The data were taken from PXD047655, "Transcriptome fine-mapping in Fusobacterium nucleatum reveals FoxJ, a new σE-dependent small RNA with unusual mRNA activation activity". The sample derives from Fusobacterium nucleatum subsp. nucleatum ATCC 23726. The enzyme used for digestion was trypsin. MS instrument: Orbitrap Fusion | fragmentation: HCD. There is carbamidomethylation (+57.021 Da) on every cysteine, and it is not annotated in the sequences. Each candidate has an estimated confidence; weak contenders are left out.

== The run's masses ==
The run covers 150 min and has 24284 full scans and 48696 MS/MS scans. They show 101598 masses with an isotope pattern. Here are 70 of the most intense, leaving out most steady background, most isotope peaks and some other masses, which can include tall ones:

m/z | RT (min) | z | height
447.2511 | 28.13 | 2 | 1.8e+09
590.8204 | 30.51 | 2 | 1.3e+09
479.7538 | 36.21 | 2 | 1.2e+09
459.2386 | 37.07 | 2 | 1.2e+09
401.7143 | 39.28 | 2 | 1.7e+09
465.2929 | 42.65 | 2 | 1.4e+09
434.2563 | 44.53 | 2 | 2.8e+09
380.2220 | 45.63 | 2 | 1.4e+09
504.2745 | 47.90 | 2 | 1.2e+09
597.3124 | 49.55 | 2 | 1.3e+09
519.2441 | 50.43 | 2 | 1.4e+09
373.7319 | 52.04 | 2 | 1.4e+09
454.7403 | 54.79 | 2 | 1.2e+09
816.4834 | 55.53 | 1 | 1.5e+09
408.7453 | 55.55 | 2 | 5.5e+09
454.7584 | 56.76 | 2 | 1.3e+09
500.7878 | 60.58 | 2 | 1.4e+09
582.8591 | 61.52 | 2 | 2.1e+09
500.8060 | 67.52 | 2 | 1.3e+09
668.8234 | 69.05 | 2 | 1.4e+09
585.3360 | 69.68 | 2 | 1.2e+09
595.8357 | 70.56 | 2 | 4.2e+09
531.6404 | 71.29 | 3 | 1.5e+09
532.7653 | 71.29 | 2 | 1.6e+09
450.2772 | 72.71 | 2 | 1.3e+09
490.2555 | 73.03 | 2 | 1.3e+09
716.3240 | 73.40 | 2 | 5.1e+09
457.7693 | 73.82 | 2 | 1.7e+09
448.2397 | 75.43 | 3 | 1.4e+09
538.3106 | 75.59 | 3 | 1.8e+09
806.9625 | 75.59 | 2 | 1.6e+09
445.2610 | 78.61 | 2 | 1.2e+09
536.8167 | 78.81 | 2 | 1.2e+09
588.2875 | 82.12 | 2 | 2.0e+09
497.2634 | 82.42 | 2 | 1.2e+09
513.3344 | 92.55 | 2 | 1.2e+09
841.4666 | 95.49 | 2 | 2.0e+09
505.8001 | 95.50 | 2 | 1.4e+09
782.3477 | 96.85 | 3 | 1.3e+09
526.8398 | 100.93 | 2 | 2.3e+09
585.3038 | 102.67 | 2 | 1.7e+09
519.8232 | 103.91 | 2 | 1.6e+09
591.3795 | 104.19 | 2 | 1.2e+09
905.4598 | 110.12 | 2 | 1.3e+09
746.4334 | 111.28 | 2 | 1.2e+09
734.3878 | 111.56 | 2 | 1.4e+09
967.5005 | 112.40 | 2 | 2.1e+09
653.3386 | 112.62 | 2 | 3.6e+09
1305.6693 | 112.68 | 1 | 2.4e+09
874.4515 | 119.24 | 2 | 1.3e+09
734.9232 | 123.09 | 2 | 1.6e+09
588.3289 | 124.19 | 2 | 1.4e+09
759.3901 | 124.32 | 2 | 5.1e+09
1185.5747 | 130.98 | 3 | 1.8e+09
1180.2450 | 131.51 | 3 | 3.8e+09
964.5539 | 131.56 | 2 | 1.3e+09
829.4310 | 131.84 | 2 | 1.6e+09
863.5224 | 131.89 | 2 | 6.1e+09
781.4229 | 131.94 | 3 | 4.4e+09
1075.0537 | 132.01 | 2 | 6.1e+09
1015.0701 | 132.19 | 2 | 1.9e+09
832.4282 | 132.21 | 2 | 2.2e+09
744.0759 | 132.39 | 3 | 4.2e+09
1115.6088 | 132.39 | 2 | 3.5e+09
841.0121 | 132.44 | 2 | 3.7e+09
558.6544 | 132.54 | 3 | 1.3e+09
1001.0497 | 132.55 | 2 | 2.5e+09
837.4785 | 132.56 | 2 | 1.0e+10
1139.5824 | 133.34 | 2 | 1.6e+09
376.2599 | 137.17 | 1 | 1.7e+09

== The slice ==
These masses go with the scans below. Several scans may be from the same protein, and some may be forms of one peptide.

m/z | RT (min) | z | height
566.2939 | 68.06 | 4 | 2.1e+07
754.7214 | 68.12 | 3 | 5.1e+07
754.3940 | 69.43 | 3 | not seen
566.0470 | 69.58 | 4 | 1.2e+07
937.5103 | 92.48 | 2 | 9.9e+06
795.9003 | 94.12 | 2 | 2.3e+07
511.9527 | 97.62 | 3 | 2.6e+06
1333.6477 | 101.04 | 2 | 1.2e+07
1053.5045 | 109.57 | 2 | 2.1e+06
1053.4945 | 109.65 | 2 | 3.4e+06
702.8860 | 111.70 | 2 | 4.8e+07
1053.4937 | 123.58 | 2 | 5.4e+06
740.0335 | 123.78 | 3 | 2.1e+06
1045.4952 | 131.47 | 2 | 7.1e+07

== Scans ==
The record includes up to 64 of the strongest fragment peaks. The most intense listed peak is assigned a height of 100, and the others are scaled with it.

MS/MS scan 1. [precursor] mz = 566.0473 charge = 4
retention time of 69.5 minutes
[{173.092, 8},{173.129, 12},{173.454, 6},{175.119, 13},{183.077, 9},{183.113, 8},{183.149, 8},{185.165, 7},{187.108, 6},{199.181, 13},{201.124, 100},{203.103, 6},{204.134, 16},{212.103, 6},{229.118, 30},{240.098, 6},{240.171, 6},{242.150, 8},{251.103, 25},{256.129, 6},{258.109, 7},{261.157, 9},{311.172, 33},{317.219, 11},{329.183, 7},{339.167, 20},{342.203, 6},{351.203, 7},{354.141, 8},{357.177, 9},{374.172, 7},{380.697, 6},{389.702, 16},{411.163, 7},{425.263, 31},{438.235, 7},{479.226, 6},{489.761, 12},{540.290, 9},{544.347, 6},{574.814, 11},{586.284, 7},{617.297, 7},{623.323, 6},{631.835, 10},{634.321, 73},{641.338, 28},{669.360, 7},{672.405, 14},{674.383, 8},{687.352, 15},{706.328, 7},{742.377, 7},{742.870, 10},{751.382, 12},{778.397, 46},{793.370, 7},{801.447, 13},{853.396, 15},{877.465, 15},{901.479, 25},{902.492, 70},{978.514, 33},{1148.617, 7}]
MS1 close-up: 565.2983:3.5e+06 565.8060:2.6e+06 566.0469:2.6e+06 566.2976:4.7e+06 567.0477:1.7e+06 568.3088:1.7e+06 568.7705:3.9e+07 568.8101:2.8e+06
Marked peaks: 173.09 (a2) | 175.12 (y1) | 183.08 (b2-H2O) | 240.10 (b3-H2O) | 258.11 (b3) | 329.18 (a4) | 339.17 (b4-H2O) | 354.14 (HTD internal) | 357.18 (b4) | 380.70 (y6-H2O^2) | 389.70 (y6^2) | 425.26 (y3) | 438.24 (b5-H2O) | 489.76 (y8^2) | 540.29 (y4) | 574.81 (y10^2) | 623.32 (y5-H2O) | 631.84 (y11^2) | 641.34 (y5) | 687.35 (y12-NH3^2) | 751.38 (y13-NH3^2) | 778.40 (y6) | 877.47 (y7) | 978.51 (y8) | 1148.62 (y10)
Interpretation: EAGVVSSLQQNGITVHTDHIR
Confidence: secure, 99%
From: Iron-sulfur cluster-binding protein (FN1539, Q8RIN2)
Likely also present: DITEQNILGK (2+, m/z 565.81): 204.13 (y2) | 229.12 (b2) | 317.22 (y3) | 544.35 (y5) | 672.41 (y6) | 801.45 (y7) | 902.49 (y8)

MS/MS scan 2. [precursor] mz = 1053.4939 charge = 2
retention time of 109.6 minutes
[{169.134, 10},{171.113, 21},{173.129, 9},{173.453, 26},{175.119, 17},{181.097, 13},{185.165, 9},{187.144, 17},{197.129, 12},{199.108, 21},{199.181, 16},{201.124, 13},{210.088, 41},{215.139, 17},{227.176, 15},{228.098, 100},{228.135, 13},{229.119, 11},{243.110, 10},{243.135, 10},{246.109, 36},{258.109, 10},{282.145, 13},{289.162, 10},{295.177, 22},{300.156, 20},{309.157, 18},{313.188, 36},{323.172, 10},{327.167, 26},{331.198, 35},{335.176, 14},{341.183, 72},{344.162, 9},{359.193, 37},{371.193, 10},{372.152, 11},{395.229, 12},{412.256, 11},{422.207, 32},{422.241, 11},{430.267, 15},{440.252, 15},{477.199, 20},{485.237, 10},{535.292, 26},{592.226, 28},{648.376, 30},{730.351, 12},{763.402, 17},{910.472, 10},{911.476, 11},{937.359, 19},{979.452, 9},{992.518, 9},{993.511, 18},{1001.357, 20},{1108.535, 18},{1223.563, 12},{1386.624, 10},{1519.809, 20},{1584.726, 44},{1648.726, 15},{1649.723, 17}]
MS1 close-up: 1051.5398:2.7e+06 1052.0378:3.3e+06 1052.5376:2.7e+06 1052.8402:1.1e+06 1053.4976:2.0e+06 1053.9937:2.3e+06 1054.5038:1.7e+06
Marked peaks: 228.10 (b3-H2O) | 246.11 (b3) | 331.20 (a4) | 335.18 (y3) | 341.18 (b4-H2O) | 359.19 (b4) | 422.21 (y4) | 440.25 (b5-H2O) | 477.20 (PTYD internal) | 535.29 (y5) | 592.23 (PTYDD internal) | 648.38 (y6) | 763.40 (y7) | 910.47 (y8) | 911.48 (y8 iso1) | 993.51 (y9-CH4SO) | 1108.54 (y10-CH4SO) | 1223.56 (y11-CH4SO) | 1386.62 (y12-CH4SO) | 1584.73 (y14-CH4SO) | 1648.73 (y14) | 1649.72 (y14 iso1)
Interpretation: GSTIVPTYDDM[Oxidation]FDILSGMK
Confidence: secure, 99%
From: Iron-sulfur cluster-binding protein (FN1539, Q8RIN2)

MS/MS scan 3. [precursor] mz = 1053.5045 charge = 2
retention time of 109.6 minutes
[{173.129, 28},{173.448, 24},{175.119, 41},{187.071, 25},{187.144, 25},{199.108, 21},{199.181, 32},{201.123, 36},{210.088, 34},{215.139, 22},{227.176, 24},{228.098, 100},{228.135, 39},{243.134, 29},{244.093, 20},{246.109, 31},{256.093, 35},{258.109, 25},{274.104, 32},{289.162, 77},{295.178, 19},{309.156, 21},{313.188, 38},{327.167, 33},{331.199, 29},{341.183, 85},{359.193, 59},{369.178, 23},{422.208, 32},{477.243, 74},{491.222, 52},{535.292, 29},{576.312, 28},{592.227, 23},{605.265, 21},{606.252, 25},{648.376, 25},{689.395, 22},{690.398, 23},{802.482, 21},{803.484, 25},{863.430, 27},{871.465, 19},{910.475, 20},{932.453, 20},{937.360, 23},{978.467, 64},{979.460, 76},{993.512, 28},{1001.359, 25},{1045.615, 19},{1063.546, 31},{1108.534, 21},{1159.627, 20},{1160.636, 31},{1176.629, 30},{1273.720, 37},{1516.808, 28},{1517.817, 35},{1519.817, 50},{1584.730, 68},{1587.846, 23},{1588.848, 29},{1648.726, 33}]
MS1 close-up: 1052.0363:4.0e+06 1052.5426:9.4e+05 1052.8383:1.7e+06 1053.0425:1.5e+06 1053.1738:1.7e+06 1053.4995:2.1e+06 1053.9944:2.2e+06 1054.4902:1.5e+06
Same precursor as scan 2 and at about the same time. Shared peaks include that scan's b3, b4, y4, y5, y6, y8 and y14.
Marked peaks: 228.10 (b3-H2O) | 246.11 (b3) | 331.20 (a4) | 341.18 (b4-H2O) | 359.19 (b4) | 422.21 (y4) | 535.29 (y5) | 648.38 (y6) | 910.48 (y8) | 993.51 (y9-CH4SO) | 1108.53 (y10-CH4SO) | 1584.73 (y14-CH4SO) | 1648.73 (y14)
Interpretation: GSTIVPTYDDM[Oxidation]FDILSGMK
Confidence: probable, 90%
From: Iron-sulfur cluster-binding protein (FN1539, Q8RIN2)

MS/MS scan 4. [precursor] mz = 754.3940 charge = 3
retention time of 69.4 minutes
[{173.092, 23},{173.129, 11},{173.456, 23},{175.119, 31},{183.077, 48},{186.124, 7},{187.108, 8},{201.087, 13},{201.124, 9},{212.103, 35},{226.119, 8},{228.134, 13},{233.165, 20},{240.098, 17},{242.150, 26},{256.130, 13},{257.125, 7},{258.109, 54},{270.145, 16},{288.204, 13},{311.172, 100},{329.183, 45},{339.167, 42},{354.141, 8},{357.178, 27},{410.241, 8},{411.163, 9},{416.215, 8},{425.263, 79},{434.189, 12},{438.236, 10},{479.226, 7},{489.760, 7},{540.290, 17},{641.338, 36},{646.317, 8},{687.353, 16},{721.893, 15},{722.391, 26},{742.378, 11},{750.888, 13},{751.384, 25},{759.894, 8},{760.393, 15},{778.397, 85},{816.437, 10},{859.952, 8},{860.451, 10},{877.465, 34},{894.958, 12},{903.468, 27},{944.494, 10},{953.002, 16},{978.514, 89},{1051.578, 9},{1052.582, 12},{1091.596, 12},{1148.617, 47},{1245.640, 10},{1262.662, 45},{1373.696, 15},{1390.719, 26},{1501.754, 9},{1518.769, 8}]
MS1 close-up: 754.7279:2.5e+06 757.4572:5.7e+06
Same neutral mass as scan 1, at another charge and at about the same time. Recurring here: that scan's y3, y4, y5, y6, y7, y8, y8^2 and y10.
Marked peaks: 173.09 (a2) | 173.13 (SL-CO internal) | 175.12 (y1) | 183.08 (b2-H2O) | 187.11 (VS internal) | 201.09 (b2) | 201.12 (SL internal) | 228.13 (AGV internal) | 240.10 (b3-H2O) | 242.15 (LQ internal) | 257.13 (QQ internal) | 258.11 (b3) | 288.20 (y2) | 329.18 (a4) | 339.17 (b4-H2O) | 354.14 (HTD internal) | 357.18 (b4) | 416.22 (SSLQ internal) | 425.26 (y3) | 438.24 (b5-H2O) | 489.76 (y8^2) | 540.29 (y4) | 641.34 (y5) | 687.35 (y12-NH3^2) | 750.89 (y13-H2O^2) | 751.38 (y13-NH3^2) | 759.89 (y13^2) | 760.39 (y6-H2O) | 778.40 (y6) | 816.44 (y14^2) | 859.95 (y15^2) | 860.45 (y15^2 iso1) | 877.47 (y7) | 894.96 (y16-NH3^2) | 903.47 (y16^2) | 944.49 (y17-NH3^2) | 953.00 (y17^2) | 978.51 (y8) | 1091.60 (y9) | 1148.62 (y10) | 1245.64 (y11-NH3) | 1262.66 (y11) | 1373.70 (y12-NH3) | 1390.72 (y12) | 1501.75 (y13-NH3) | 1518.77 (y13)
Interpretation: EAGVVSSLQQNGITVHTDHIR
Confidence: secure, 99%
From: Iron-sulfur cluster-binding protein (FN1539, Q8RIN2)

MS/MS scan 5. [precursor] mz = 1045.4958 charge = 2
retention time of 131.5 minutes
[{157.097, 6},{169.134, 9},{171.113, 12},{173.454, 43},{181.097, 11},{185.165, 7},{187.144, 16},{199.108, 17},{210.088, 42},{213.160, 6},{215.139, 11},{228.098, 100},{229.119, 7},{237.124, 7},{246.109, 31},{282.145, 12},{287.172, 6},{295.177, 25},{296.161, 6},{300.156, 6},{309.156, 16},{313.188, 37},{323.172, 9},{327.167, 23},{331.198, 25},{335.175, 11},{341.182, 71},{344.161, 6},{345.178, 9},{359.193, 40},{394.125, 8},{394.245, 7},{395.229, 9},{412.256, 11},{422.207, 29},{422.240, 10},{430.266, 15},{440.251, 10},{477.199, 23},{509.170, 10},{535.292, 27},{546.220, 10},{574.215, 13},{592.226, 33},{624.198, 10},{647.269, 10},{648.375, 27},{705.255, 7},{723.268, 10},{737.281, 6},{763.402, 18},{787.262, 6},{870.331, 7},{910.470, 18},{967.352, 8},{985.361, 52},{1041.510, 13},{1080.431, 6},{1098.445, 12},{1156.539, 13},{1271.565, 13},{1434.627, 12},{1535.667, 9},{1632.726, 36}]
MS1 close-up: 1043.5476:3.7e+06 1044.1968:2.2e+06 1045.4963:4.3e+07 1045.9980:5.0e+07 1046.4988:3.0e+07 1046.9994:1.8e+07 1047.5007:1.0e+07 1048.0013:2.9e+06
Compared with scan 2, this peptide measures about 16.00 Da lighter. Recurring here: that scan's b3, b4, y3, y4, y5, y6, y7 and y8. Shifted by that mass: scan 2's y14 to 1632.73.
Marked peaks: 171.11 (PT-CO internal) | 181.10 (PT-H2O internal) | 185.17 (IV-CO internal) | 187.14 (TI-CO internal) | 199.11 (PT internal) | 213.16 (IV internal) | 215.14 (TI internal) | 228.10 (b3-H2O) | 229.12 (DI internal) | 246.11 (b3) | 331.20 (a4) | 335.18 (y3) | 341.18 (b4-H2O) | 359.19 (b4) | 394.13 (YDD internal) | 422.21 (y4) | 440.25 (b5-H2O) | 477.20 (PTYD internal) | 509.17 (DDMF internal) | 535.29 (y5) | 592.23 (PTYDD internal) | 648.38 (y6) | 723.27 (PTYDDM internal) | 763.40 (y7) | 910.47 (y8) | 1041.51 (y9) | 1156.54 (y10) | 1271.57 (y11) | 1434.63 (y12) | 1535.67 (y13) | 1632.73 (y14)
Interpretation: GSTIVPTYDDMFDILSGMK
Confidence: secure, 99%
From: Iron-sulfur cluster-binding protein (FN1539, Q8RIN2)

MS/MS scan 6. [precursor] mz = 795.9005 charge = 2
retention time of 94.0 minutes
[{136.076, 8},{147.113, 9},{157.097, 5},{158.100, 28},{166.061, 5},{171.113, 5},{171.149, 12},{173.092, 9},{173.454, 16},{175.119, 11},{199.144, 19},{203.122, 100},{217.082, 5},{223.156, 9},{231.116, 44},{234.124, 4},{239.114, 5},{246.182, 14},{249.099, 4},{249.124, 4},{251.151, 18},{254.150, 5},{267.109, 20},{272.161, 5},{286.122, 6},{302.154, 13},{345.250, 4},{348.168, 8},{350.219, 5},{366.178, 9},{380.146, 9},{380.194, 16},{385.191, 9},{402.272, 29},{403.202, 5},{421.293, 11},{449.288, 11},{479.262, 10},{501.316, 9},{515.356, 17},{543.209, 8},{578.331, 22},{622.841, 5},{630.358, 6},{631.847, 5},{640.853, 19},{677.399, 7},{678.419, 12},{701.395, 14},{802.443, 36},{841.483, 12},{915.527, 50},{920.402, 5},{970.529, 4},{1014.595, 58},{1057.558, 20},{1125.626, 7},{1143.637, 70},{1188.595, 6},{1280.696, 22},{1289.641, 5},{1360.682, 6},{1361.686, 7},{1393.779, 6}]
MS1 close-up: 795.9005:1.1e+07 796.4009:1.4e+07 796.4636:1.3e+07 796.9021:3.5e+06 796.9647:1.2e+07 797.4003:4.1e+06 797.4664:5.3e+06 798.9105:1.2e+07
Marked peaks: 136.08 (immonium Y) | 147.11 (y1) | 203.12 (a2) | 231.12 (b2) | 246.18 (y2) | 254.15 (VAT-H2O internal) | 272.16 (VAT internal) | 302.15 (b3) | 345.25 (y3) | 380.15 (SEY internal) | 385.19 (b4-H2O) | 402.27 (y4) | 403.20 (b4) | 515.36 (y5) | 543.21 (SEYY internal) | 678.42 (y6) | 841.48 (y7) | 970.53 (y8) | 1057.56 (y9) | 1188.60 (y10) | 1289.64 (y11) | 1360.68 (y12) | 1361.69 (y12 iso1)
Interpretation: MVATMSEYYIGVVK
Confidence: secure, 99%
From: Iron-sulfur cluster-binding protein (FN1539, Q8RIN2)

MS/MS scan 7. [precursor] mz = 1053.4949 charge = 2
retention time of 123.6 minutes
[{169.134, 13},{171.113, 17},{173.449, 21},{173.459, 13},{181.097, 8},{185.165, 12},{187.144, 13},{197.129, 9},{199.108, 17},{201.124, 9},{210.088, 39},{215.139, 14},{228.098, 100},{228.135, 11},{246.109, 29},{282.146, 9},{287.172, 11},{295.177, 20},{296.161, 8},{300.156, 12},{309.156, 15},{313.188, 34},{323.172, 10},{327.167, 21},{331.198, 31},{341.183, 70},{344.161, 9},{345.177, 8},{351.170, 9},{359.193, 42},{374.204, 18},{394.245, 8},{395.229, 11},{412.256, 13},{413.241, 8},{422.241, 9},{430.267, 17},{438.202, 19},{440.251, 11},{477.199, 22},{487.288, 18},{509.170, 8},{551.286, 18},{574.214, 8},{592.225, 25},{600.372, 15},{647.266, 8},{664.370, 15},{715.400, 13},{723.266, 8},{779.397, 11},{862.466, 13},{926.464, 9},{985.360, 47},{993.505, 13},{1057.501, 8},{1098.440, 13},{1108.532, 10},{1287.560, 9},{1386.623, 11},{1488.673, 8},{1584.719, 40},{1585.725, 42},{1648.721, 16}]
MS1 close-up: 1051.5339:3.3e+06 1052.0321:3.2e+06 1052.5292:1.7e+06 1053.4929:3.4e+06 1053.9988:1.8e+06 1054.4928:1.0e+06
The same precursor as scan 2, but 14 min later. A modification may sit on another residue here, which would move the fragments between the two sites. The peaks in common include scan 2's b3, b4 and y14.
Marked peaks: 228.10 (b3-H2O) | 246.11 (b3) | 287.17 (y3-CH4SO) | 331.20 (a4) | 341.18 (b4-H2O) | 351.17 (y3) | 359.19 (b4) | 374.20 (y4-CH4SO) | 438.20 (y4) | 440.25 (b5-H2O) | 477.20 (PTYD internal) | 487.29 (y5-CH4SO) | 509.17 (DDMF internal) | 551.29 (y5) | 592.23 (PTYDD internal) | 600.37 (y6-CH4SO) | 664.37 (y6) | 715.40 (y7-CH4SO) | 723.27 (PTYDDM internal) | 779.40 (y7) | 862.47 (y8-CH4SO) | 926.46 (y8) | 993.51 (y9-CH4SO) | 1057.50 (y9) | 1108.53 (y10-CH4SO) | 1287.56 (y11) | 1386.62 (y12-CH4SO) | 1584.72 (y14-CH4SO) | 1585.73 (y14-CH4SO iso1) | 1648.72 (y14)
Interpretation: GSTIVPTYDDMFDILSGM[Oxidation]K
Confidence: secure, 99%
From: Iron-sulfur cluster-binding protein (FN1539, Q8RIN2)

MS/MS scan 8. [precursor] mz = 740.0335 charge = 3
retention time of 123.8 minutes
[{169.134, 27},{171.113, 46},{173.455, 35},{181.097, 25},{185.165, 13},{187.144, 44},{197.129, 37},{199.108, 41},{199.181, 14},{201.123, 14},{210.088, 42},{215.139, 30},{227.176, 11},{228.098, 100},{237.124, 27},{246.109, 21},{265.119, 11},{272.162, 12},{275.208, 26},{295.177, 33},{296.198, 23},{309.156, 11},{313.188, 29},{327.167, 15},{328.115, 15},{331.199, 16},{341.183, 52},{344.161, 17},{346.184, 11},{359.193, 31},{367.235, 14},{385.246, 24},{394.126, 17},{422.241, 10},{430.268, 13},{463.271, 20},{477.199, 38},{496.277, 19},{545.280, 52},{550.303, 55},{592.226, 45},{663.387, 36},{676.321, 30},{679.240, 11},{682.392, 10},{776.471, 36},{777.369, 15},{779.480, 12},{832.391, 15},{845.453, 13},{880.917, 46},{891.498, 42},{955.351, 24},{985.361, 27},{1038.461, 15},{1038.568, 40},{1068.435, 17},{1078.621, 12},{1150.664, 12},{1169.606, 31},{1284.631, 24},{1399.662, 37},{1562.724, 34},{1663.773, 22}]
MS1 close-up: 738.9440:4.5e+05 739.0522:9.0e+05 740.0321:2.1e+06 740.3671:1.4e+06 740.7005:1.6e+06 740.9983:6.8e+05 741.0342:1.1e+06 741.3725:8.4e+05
Compared with scan 5, the neutral mass is about 128.10 Da heavier. Recurring here: scan 5's b3 and b4. Moved by the same mass: scan 5's y3 to 463.27 (y4 here), y4 to 550.30 (y5 here), y5 to 663.39 (y6 here), y6 to 776.47 (y7 here), y7 to 891.50 (y8 here).
Marked peaks: 228.10 (b3-H2O) | 246.11 (b3) | 275.21 (y2) | 331.20 (a4) | 341.18 (b4-H2O) | 359.19 (b4) | 394.13 (YDD internal) | 463.27 (y4) | 477.20 (PTYD internal) | 550.30 (y5) | 592.23 (PTYDD internal) | 663.39 (y6) | 776.47 (y7) | 832.39 (y14^2) | 880.92 (y15^2) | 891.50 (y8) | 1038.57 (y9) | 1169.61 (y10) | 1284.63 (y11) | 1399.66 (y12) | 1562.72 (y13) | 1663.77 (y14)
Interpretation: GSTIVPTYDDMFDILSGMKK
Confidence: secure, 99%
From: Iron-sulfur cluster-binding protein (FN1539, Q8RIN2)

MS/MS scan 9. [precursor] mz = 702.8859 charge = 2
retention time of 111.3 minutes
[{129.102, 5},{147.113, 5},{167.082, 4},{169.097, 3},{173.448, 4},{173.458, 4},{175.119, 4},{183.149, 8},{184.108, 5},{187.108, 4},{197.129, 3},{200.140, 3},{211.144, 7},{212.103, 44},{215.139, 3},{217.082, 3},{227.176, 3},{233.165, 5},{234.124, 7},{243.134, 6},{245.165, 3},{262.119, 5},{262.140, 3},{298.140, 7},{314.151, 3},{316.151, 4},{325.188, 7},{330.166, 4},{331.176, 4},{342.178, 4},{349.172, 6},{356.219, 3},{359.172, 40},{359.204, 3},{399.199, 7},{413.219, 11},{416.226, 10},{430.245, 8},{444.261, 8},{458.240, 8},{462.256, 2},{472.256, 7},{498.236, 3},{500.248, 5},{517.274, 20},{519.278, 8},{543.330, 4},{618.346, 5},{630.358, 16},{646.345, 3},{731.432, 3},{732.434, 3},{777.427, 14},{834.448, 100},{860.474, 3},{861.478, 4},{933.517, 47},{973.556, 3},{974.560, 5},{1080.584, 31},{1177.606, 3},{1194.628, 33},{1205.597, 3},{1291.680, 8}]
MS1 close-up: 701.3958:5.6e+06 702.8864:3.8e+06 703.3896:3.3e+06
Marked peaks: 175.12 (y1) | 183.15 (a2) | 184.11 (PN-CO internal) | 197.13 (IT-H2O internal) | 211.14 (b2) | 212.10 (PN internal) | 215.14 (IT internal) | 234.12 (NF-CO internal) | 262.12 (NF internal) | 325.19 (b3) | 342.18 (y3-NH3) | 359.17 (PNF internal) | 359.20 (y3) | 399.20 (y4-NH3) | 416.23 (y4) | 444.26 (a4) | 458.24 (PNFV internal) | 472.26 (b4) | 500.25 (y5-NH3) | 517.27 (y5) | 630.36 (y6) | 646.35 (y12^2) | 777.43 (y7) | 834.45 (y8) | 933.52 (y9) | 1080.58 (y10) | 1177.61 (y11-NH3) | 1194.63 (y11) | 1291.68 (y12)
Interpretation: IPNFVGFITGPSR
Confidence: secure, 99%
From: Iron-sulfur cluster-binding protein (FN1539, Q8RIN2)

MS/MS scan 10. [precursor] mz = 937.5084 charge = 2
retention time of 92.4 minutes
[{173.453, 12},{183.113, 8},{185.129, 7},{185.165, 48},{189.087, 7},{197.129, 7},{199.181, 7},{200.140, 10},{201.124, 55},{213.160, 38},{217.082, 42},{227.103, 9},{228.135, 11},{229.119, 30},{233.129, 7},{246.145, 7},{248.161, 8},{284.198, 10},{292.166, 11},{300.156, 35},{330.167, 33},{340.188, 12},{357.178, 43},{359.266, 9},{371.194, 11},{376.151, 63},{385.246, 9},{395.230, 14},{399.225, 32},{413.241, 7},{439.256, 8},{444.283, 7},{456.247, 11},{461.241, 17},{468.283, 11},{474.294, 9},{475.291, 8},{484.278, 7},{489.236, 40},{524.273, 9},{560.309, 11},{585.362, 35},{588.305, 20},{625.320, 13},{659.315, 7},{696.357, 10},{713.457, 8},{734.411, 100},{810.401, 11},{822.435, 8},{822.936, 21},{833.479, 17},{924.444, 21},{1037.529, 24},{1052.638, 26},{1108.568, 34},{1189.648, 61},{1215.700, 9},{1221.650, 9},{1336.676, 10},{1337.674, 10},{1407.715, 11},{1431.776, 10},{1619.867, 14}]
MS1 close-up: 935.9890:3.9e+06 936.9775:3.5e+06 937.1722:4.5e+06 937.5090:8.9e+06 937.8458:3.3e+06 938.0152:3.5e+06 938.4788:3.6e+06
Marked peaks: 189.09 (a2) | 217.08 (b2) | 330.17 (b3) | 585.36 (y5) | 713.46 (y6) | 1052.64 (y9) | 1215.70 (y10) | 1431.78 (y12)
Interpretation: SEILSEYPELKPVLEK
Confidence: probable, 90%
From: ABC transporter, substrate-binding protein, QAT family (proWX, D5RDI0)

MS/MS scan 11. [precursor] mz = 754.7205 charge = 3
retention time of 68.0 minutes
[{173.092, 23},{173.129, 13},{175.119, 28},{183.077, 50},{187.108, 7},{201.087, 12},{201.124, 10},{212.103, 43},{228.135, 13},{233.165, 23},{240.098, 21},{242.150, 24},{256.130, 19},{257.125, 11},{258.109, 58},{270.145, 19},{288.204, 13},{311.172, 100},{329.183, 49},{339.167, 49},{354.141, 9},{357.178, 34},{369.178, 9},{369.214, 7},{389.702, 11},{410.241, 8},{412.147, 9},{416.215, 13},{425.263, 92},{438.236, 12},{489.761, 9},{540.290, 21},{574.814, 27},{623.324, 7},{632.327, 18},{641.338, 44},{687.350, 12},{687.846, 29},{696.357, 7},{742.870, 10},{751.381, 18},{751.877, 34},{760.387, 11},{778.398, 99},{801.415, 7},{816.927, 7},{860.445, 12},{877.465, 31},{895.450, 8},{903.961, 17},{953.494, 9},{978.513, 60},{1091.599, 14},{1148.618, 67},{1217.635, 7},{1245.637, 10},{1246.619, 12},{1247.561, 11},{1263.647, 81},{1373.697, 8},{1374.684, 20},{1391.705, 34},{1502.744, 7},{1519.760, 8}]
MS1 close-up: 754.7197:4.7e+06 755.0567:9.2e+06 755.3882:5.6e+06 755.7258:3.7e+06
Relative to scan 4, this peptide measures about 0.98 Da heavier. Recurring here: that scan's y4, y5, y6, y7, y8, y8^2, y9 and y10. Moved by the same mass, divided by the ion's charge: scan 4's y11 to 1263.65, y12 to 1391.71, y13 to 1519.76, y13^2 to 760.39, y14^2 to 816.93.
Marked peaks: 173.09 (a2) | 173.13 (SL-CO internal) | 175.12 (y1) | 183.08 (b2-H2O) | 187.11 (VS internal) | 201.09 (b2) | 201.12 (SL internal) | 228.14 (AGV internal) | 240.10 (b3-H2O) | 242.15 (LQ internal) | 257.13 (QQ internal) | 258.11 (b3) | 288.20 (y2) | 329.18 (a4) | 339.17 (b4-H2O) | 354.14 (HTD internal) | 357.18 (b4) | 389.70 (y6^2) | 416.22 (SSLQ internal) | 425.26 (y3) | 438.24 (b5-H2O) | 489.76 (y8^2) | 540.29 (y4) | 574.81 (y10^2) | 623.32 (y5-H2O) | 632.33 (y11^2) | 641.34 (y5) | 687.35 (y12-H2O^2) | 687.85 (y12-NH3^2) | 696.36 (y12^2) | 751.38 (y13-H2O^2) | 751.88 (y13-NH3^2) | 760.39 (y13^2) | 778.40 (y6) | 816.93 (y14^2) | 860.45 (y15^2) | 877.47 (y7) | 895.45 (y16-NH3^2) | 903.96 (y16^2) | 953.49 (y17^2) | 978.51 (y8) | 1091.60 (y9) | 1148.62 (y10) | 1245.64 (y11-H2O) | 1246.62 (y11-NH3) | 1263.65 (y11) | 1373.70 (y12-H2O) | 1374.68 (y12-NH3) | 1391.71 (y12) | 1502.74 (y13-NH3) | 1519.76 (y13)
Interpretation: EAGVVSSLQQN[Deamidated]GITVHTDHIR
Confidence: secure, 99%
From: Iron-sulfur cluster-binding protein (FN1539, Q8RIN2)

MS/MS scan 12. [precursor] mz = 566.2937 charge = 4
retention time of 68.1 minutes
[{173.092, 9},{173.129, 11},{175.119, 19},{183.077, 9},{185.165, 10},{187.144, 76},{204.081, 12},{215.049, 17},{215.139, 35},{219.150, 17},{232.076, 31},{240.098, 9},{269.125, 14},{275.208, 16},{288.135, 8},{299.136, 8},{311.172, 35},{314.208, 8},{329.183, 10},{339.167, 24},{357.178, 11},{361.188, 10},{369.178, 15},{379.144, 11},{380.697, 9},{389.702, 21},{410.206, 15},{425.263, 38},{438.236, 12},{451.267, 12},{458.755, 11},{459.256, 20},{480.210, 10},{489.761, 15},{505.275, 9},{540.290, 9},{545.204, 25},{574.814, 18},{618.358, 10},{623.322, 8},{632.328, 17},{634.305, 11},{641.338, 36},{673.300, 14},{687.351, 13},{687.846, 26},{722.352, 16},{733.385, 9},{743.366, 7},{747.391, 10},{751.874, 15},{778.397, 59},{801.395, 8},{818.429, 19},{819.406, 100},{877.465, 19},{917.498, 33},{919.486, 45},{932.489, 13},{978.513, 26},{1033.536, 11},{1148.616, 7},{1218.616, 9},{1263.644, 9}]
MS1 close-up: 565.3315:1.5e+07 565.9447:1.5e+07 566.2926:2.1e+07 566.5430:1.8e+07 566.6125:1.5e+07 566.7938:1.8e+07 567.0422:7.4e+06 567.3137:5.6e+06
Same neutral mass as scan 11, at another charge and at about the same time. Shared peaks include that scan's y6^2, y7, y8, y8^2, y10, y10^2, y11 and y11^2.
Marked peaks: 173.09 (a2) | 175.12 (y1) | 183.08 (b2-H2O) | 240.10 (b3-H2O) | 314.21 (ITV internal) | 329.18 (a4) | 339.17 (b4-H2O) | 357.18 (b4) | 380.70 (y6-H2O^2) | 389.70 (y6^2) | 425.26 (y3) | 438.24 (b5-H2O) | 451.27 (ITVH internal) | 489.76 (y8^2) | 540.29 (y4) | 574.81 (y10^2) | 623.32 (y5-H2O) | 632.33 (y11^2) | 641.34 (y5) | 687.35 (y12-H2O^2) | 687.85 (y12-NH3^2) | 751.87 (y13-NH3^2) | 778.40 (y6) | 877.47 (y7) | 978.51 (y8) | 1148.62 (y10) | 1263.64 (y11)
Interpretation: EAGVVSSLQQN[Deamidated]GITVHTDHIR
Confidence: secure, 99%
From: Iron-sulfur cluster-binding protein (FN1539, Q8RIN2)

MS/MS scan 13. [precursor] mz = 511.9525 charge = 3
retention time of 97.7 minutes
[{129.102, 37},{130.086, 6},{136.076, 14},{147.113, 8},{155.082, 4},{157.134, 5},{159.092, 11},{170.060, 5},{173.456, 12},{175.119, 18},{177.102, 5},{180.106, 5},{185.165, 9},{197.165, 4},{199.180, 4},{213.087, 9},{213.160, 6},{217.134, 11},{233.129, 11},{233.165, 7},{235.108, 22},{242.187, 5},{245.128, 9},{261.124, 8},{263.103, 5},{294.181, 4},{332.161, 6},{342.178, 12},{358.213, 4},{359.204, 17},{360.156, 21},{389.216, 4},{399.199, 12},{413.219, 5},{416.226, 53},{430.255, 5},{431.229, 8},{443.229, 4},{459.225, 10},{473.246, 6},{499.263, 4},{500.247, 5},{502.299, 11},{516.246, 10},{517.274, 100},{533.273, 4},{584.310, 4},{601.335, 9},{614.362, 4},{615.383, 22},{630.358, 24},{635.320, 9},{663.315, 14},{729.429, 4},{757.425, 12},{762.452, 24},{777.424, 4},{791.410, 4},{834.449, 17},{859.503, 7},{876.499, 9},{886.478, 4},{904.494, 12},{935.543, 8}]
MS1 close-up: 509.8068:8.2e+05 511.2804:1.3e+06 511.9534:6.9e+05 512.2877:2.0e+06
Relative to scan 9, the neutral mass is about 129.08 Da heavier. The peaks in common include that scan's y1, y3, y4, y5, y6, y7 and y8. Shifted by that mass: scan 9's b4 to 601.34 (b5 here).
Marked peaks: 155.08 (GP internal) | 175.12 (y1) | 180.11 (y3^2) | 213.09 (PN[Deamidated] internal) | 235.11 (N[Deamidated]F-CO internal) | 242.19 (b2) | 245.13 (y2-NH3) | 263.10 (N[Deamidated]F internal) | 342.18 (y3-NH3) | 359.20 (y3) | 360.16 (PN[Deamidated]F internal) | 389.22 (y7^2) | 399.20 (y4-NH3) | 416.23 (y4) | 459.23 (PN[Deamidated]FV internal) | 499.26 (y5-H2O) | 500.25 (y5-NH3) | 516.25 (PN[Deamidated]FVG internal) | 517.27 (y5) | 584.31 (b5-NH3) | 601.34 (b5) | 630.36 (y6) | 663.32 (PN[Deamidated]FVGF internal) | 729.43 (a7) | 757.43 (b7) | 777.42 (y7) | 834.45 (y8) | 876.50 (a8) | 886.48 (b8-H2O) | 904.49 (b8)
Interpretation: KIPN[Deamidated]FVGFITGPSR
Confidence: probable, 95%
From: Iron-sulfur cluster-binding protein (FN1539, Q8RIN2)

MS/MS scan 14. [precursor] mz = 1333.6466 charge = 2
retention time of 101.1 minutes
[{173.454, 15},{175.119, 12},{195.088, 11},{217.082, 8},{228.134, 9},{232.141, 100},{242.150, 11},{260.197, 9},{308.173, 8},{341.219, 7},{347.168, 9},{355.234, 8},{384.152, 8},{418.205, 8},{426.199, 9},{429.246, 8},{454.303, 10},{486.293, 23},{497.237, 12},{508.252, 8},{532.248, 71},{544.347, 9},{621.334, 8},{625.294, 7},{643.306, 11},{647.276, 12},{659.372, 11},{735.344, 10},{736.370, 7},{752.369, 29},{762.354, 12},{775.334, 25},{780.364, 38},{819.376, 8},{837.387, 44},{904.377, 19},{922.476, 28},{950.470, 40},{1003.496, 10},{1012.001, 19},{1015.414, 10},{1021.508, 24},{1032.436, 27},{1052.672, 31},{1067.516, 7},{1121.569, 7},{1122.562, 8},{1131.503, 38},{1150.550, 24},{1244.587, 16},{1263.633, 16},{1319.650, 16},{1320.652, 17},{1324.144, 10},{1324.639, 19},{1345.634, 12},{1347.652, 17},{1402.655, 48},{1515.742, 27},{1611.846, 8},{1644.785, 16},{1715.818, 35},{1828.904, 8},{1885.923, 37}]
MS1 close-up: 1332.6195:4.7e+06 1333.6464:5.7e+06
Marked peaks: 175.12 (y1) | 195.09 (HG internal) | 217.08 (SE internal) | 228.13 (b3) | 232.14 (y2) | 242.15 (GIA internal) | 308.17 (HGI internal) | 341.22 (IVQ internal) | 347.17 (y3) | 418.21 (y4) | 426.20 (b5-H2O) | 497.24 (b6-H2O) | 532.25 (y5) | 625.29 (b7-H2O) | 643.31 (b7) | 647.28 (y6) | 752.37 (a8) | 762.35 (b8-H2O) | 775.33 (y7) | 780.36 (b8) | 819.38 (b9-H2O) | 837.39 (b9) | 904.38 (y8) | 922.48 (a10) | 950.47 (b10) | 1003.50 (b11-H2O) | 1012.00 (y19^2) | 1015.41 (y9-NH3) | 1021.51 (b11) | 1032.44 (y9) | 1067.52 (b21^2) | 1122.56 (a12) | 1131.50 (y10) | 1150.55 (b12) | 1244.59 (y11) | 1263.63 (b13) | 1320.65 (b14) | 1324.14 (precursor-H2O^2) | 1324.64 (precursor-NH3^2) | 1345.63 (y12) | 1402.66 (y13) | 1515.74 (y14) | 1644.79 (y15) | 1715.82 (y16) | 1828.90 (y17) | 1885.92 (y18)
Interpretation: GGLSEAQHGIAELGTIVQEQDNADGR isolated at M+1
Confidence: probable, 90%
From: a variant or close relative of Iron-sulfur cluster-binding protein (FN1539, Q8RIN2)

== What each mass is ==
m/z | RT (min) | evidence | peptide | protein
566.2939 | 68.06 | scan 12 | EAGVVSSLQQN[Deamidated]GITVHTDHIR | Iron-sulfur cluster-binding protein (Q8RIN2)
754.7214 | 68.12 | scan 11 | EAGVVSSLQQN[Deamidated]GITVHTDHIR | Iron-sulfur cluster-binding protein (Q8RIN2)
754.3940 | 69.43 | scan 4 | EAGVVSSLQQNGITVHTDHIR | Iron-sulfur cluster-binding protein (Q8RIN2)
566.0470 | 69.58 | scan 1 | EAGVVSSLQQNGITVHTDHIR | Iron-sulfur cluster-binding protein (Q8RIN2)
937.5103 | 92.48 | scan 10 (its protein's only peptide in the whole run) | SEILSEYPELKPVLEK | proWX (rests on one peptide)
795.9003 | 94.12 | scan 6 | MVATMSEYYIGVVK | Iron-sulfur cluster-binding protein (Q8RIN2)
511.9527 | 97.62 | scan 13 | KIPN[Deamidated]FVGFITGPSR | Iron-sulfur cluster-binding protein (Q8RIN2)
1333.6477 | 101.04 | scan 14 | GGLSEAQHGIAELGTIVQEQDNADGR isolated at M+1 | a variant or close relative of Iron-sulfur cluster-binding protein (Q8RIN2)
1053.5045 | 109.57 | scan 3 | GSTIVPTYDDM[Oxidation]FDILSGMK | Iron-sulfur cluster-binding protein (Q8RIN2)
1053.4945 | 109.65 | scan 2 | GSTIVPTYDDM[Oxidation]FDILSGMK | Iron-sulfur cluster-binding protein (Q8RIN2)
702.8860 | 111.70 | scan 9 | IPNFVGFITGPSR | Iron-sulfur cluster-binding protein (Q8RIN2)
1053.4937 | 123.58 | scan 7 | GSTIVPTYDDMFDILSGM[Oxidation]K | Iron-sulfur cluster-binding protein (Q8RIN2)
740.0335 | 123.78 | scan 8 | GSTIVPTYDDMFDILSGMKK | Iron-sulfur cluster-binding protein (Q8RIN2)
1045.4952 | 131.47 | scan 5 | GSTIVPTYDDMFDILSGMK | Iron-sulfur cluster-binding protein (Q8RIN2)

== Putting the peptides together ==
- Scans 1, 2, 3, 4, 5, 6, 7, 8, 9, 11, 12, 13 and 14: 7 peptides of Iron-sulfur cluster-binding protein (FN1539, Q8RIN2) or of its close relatives.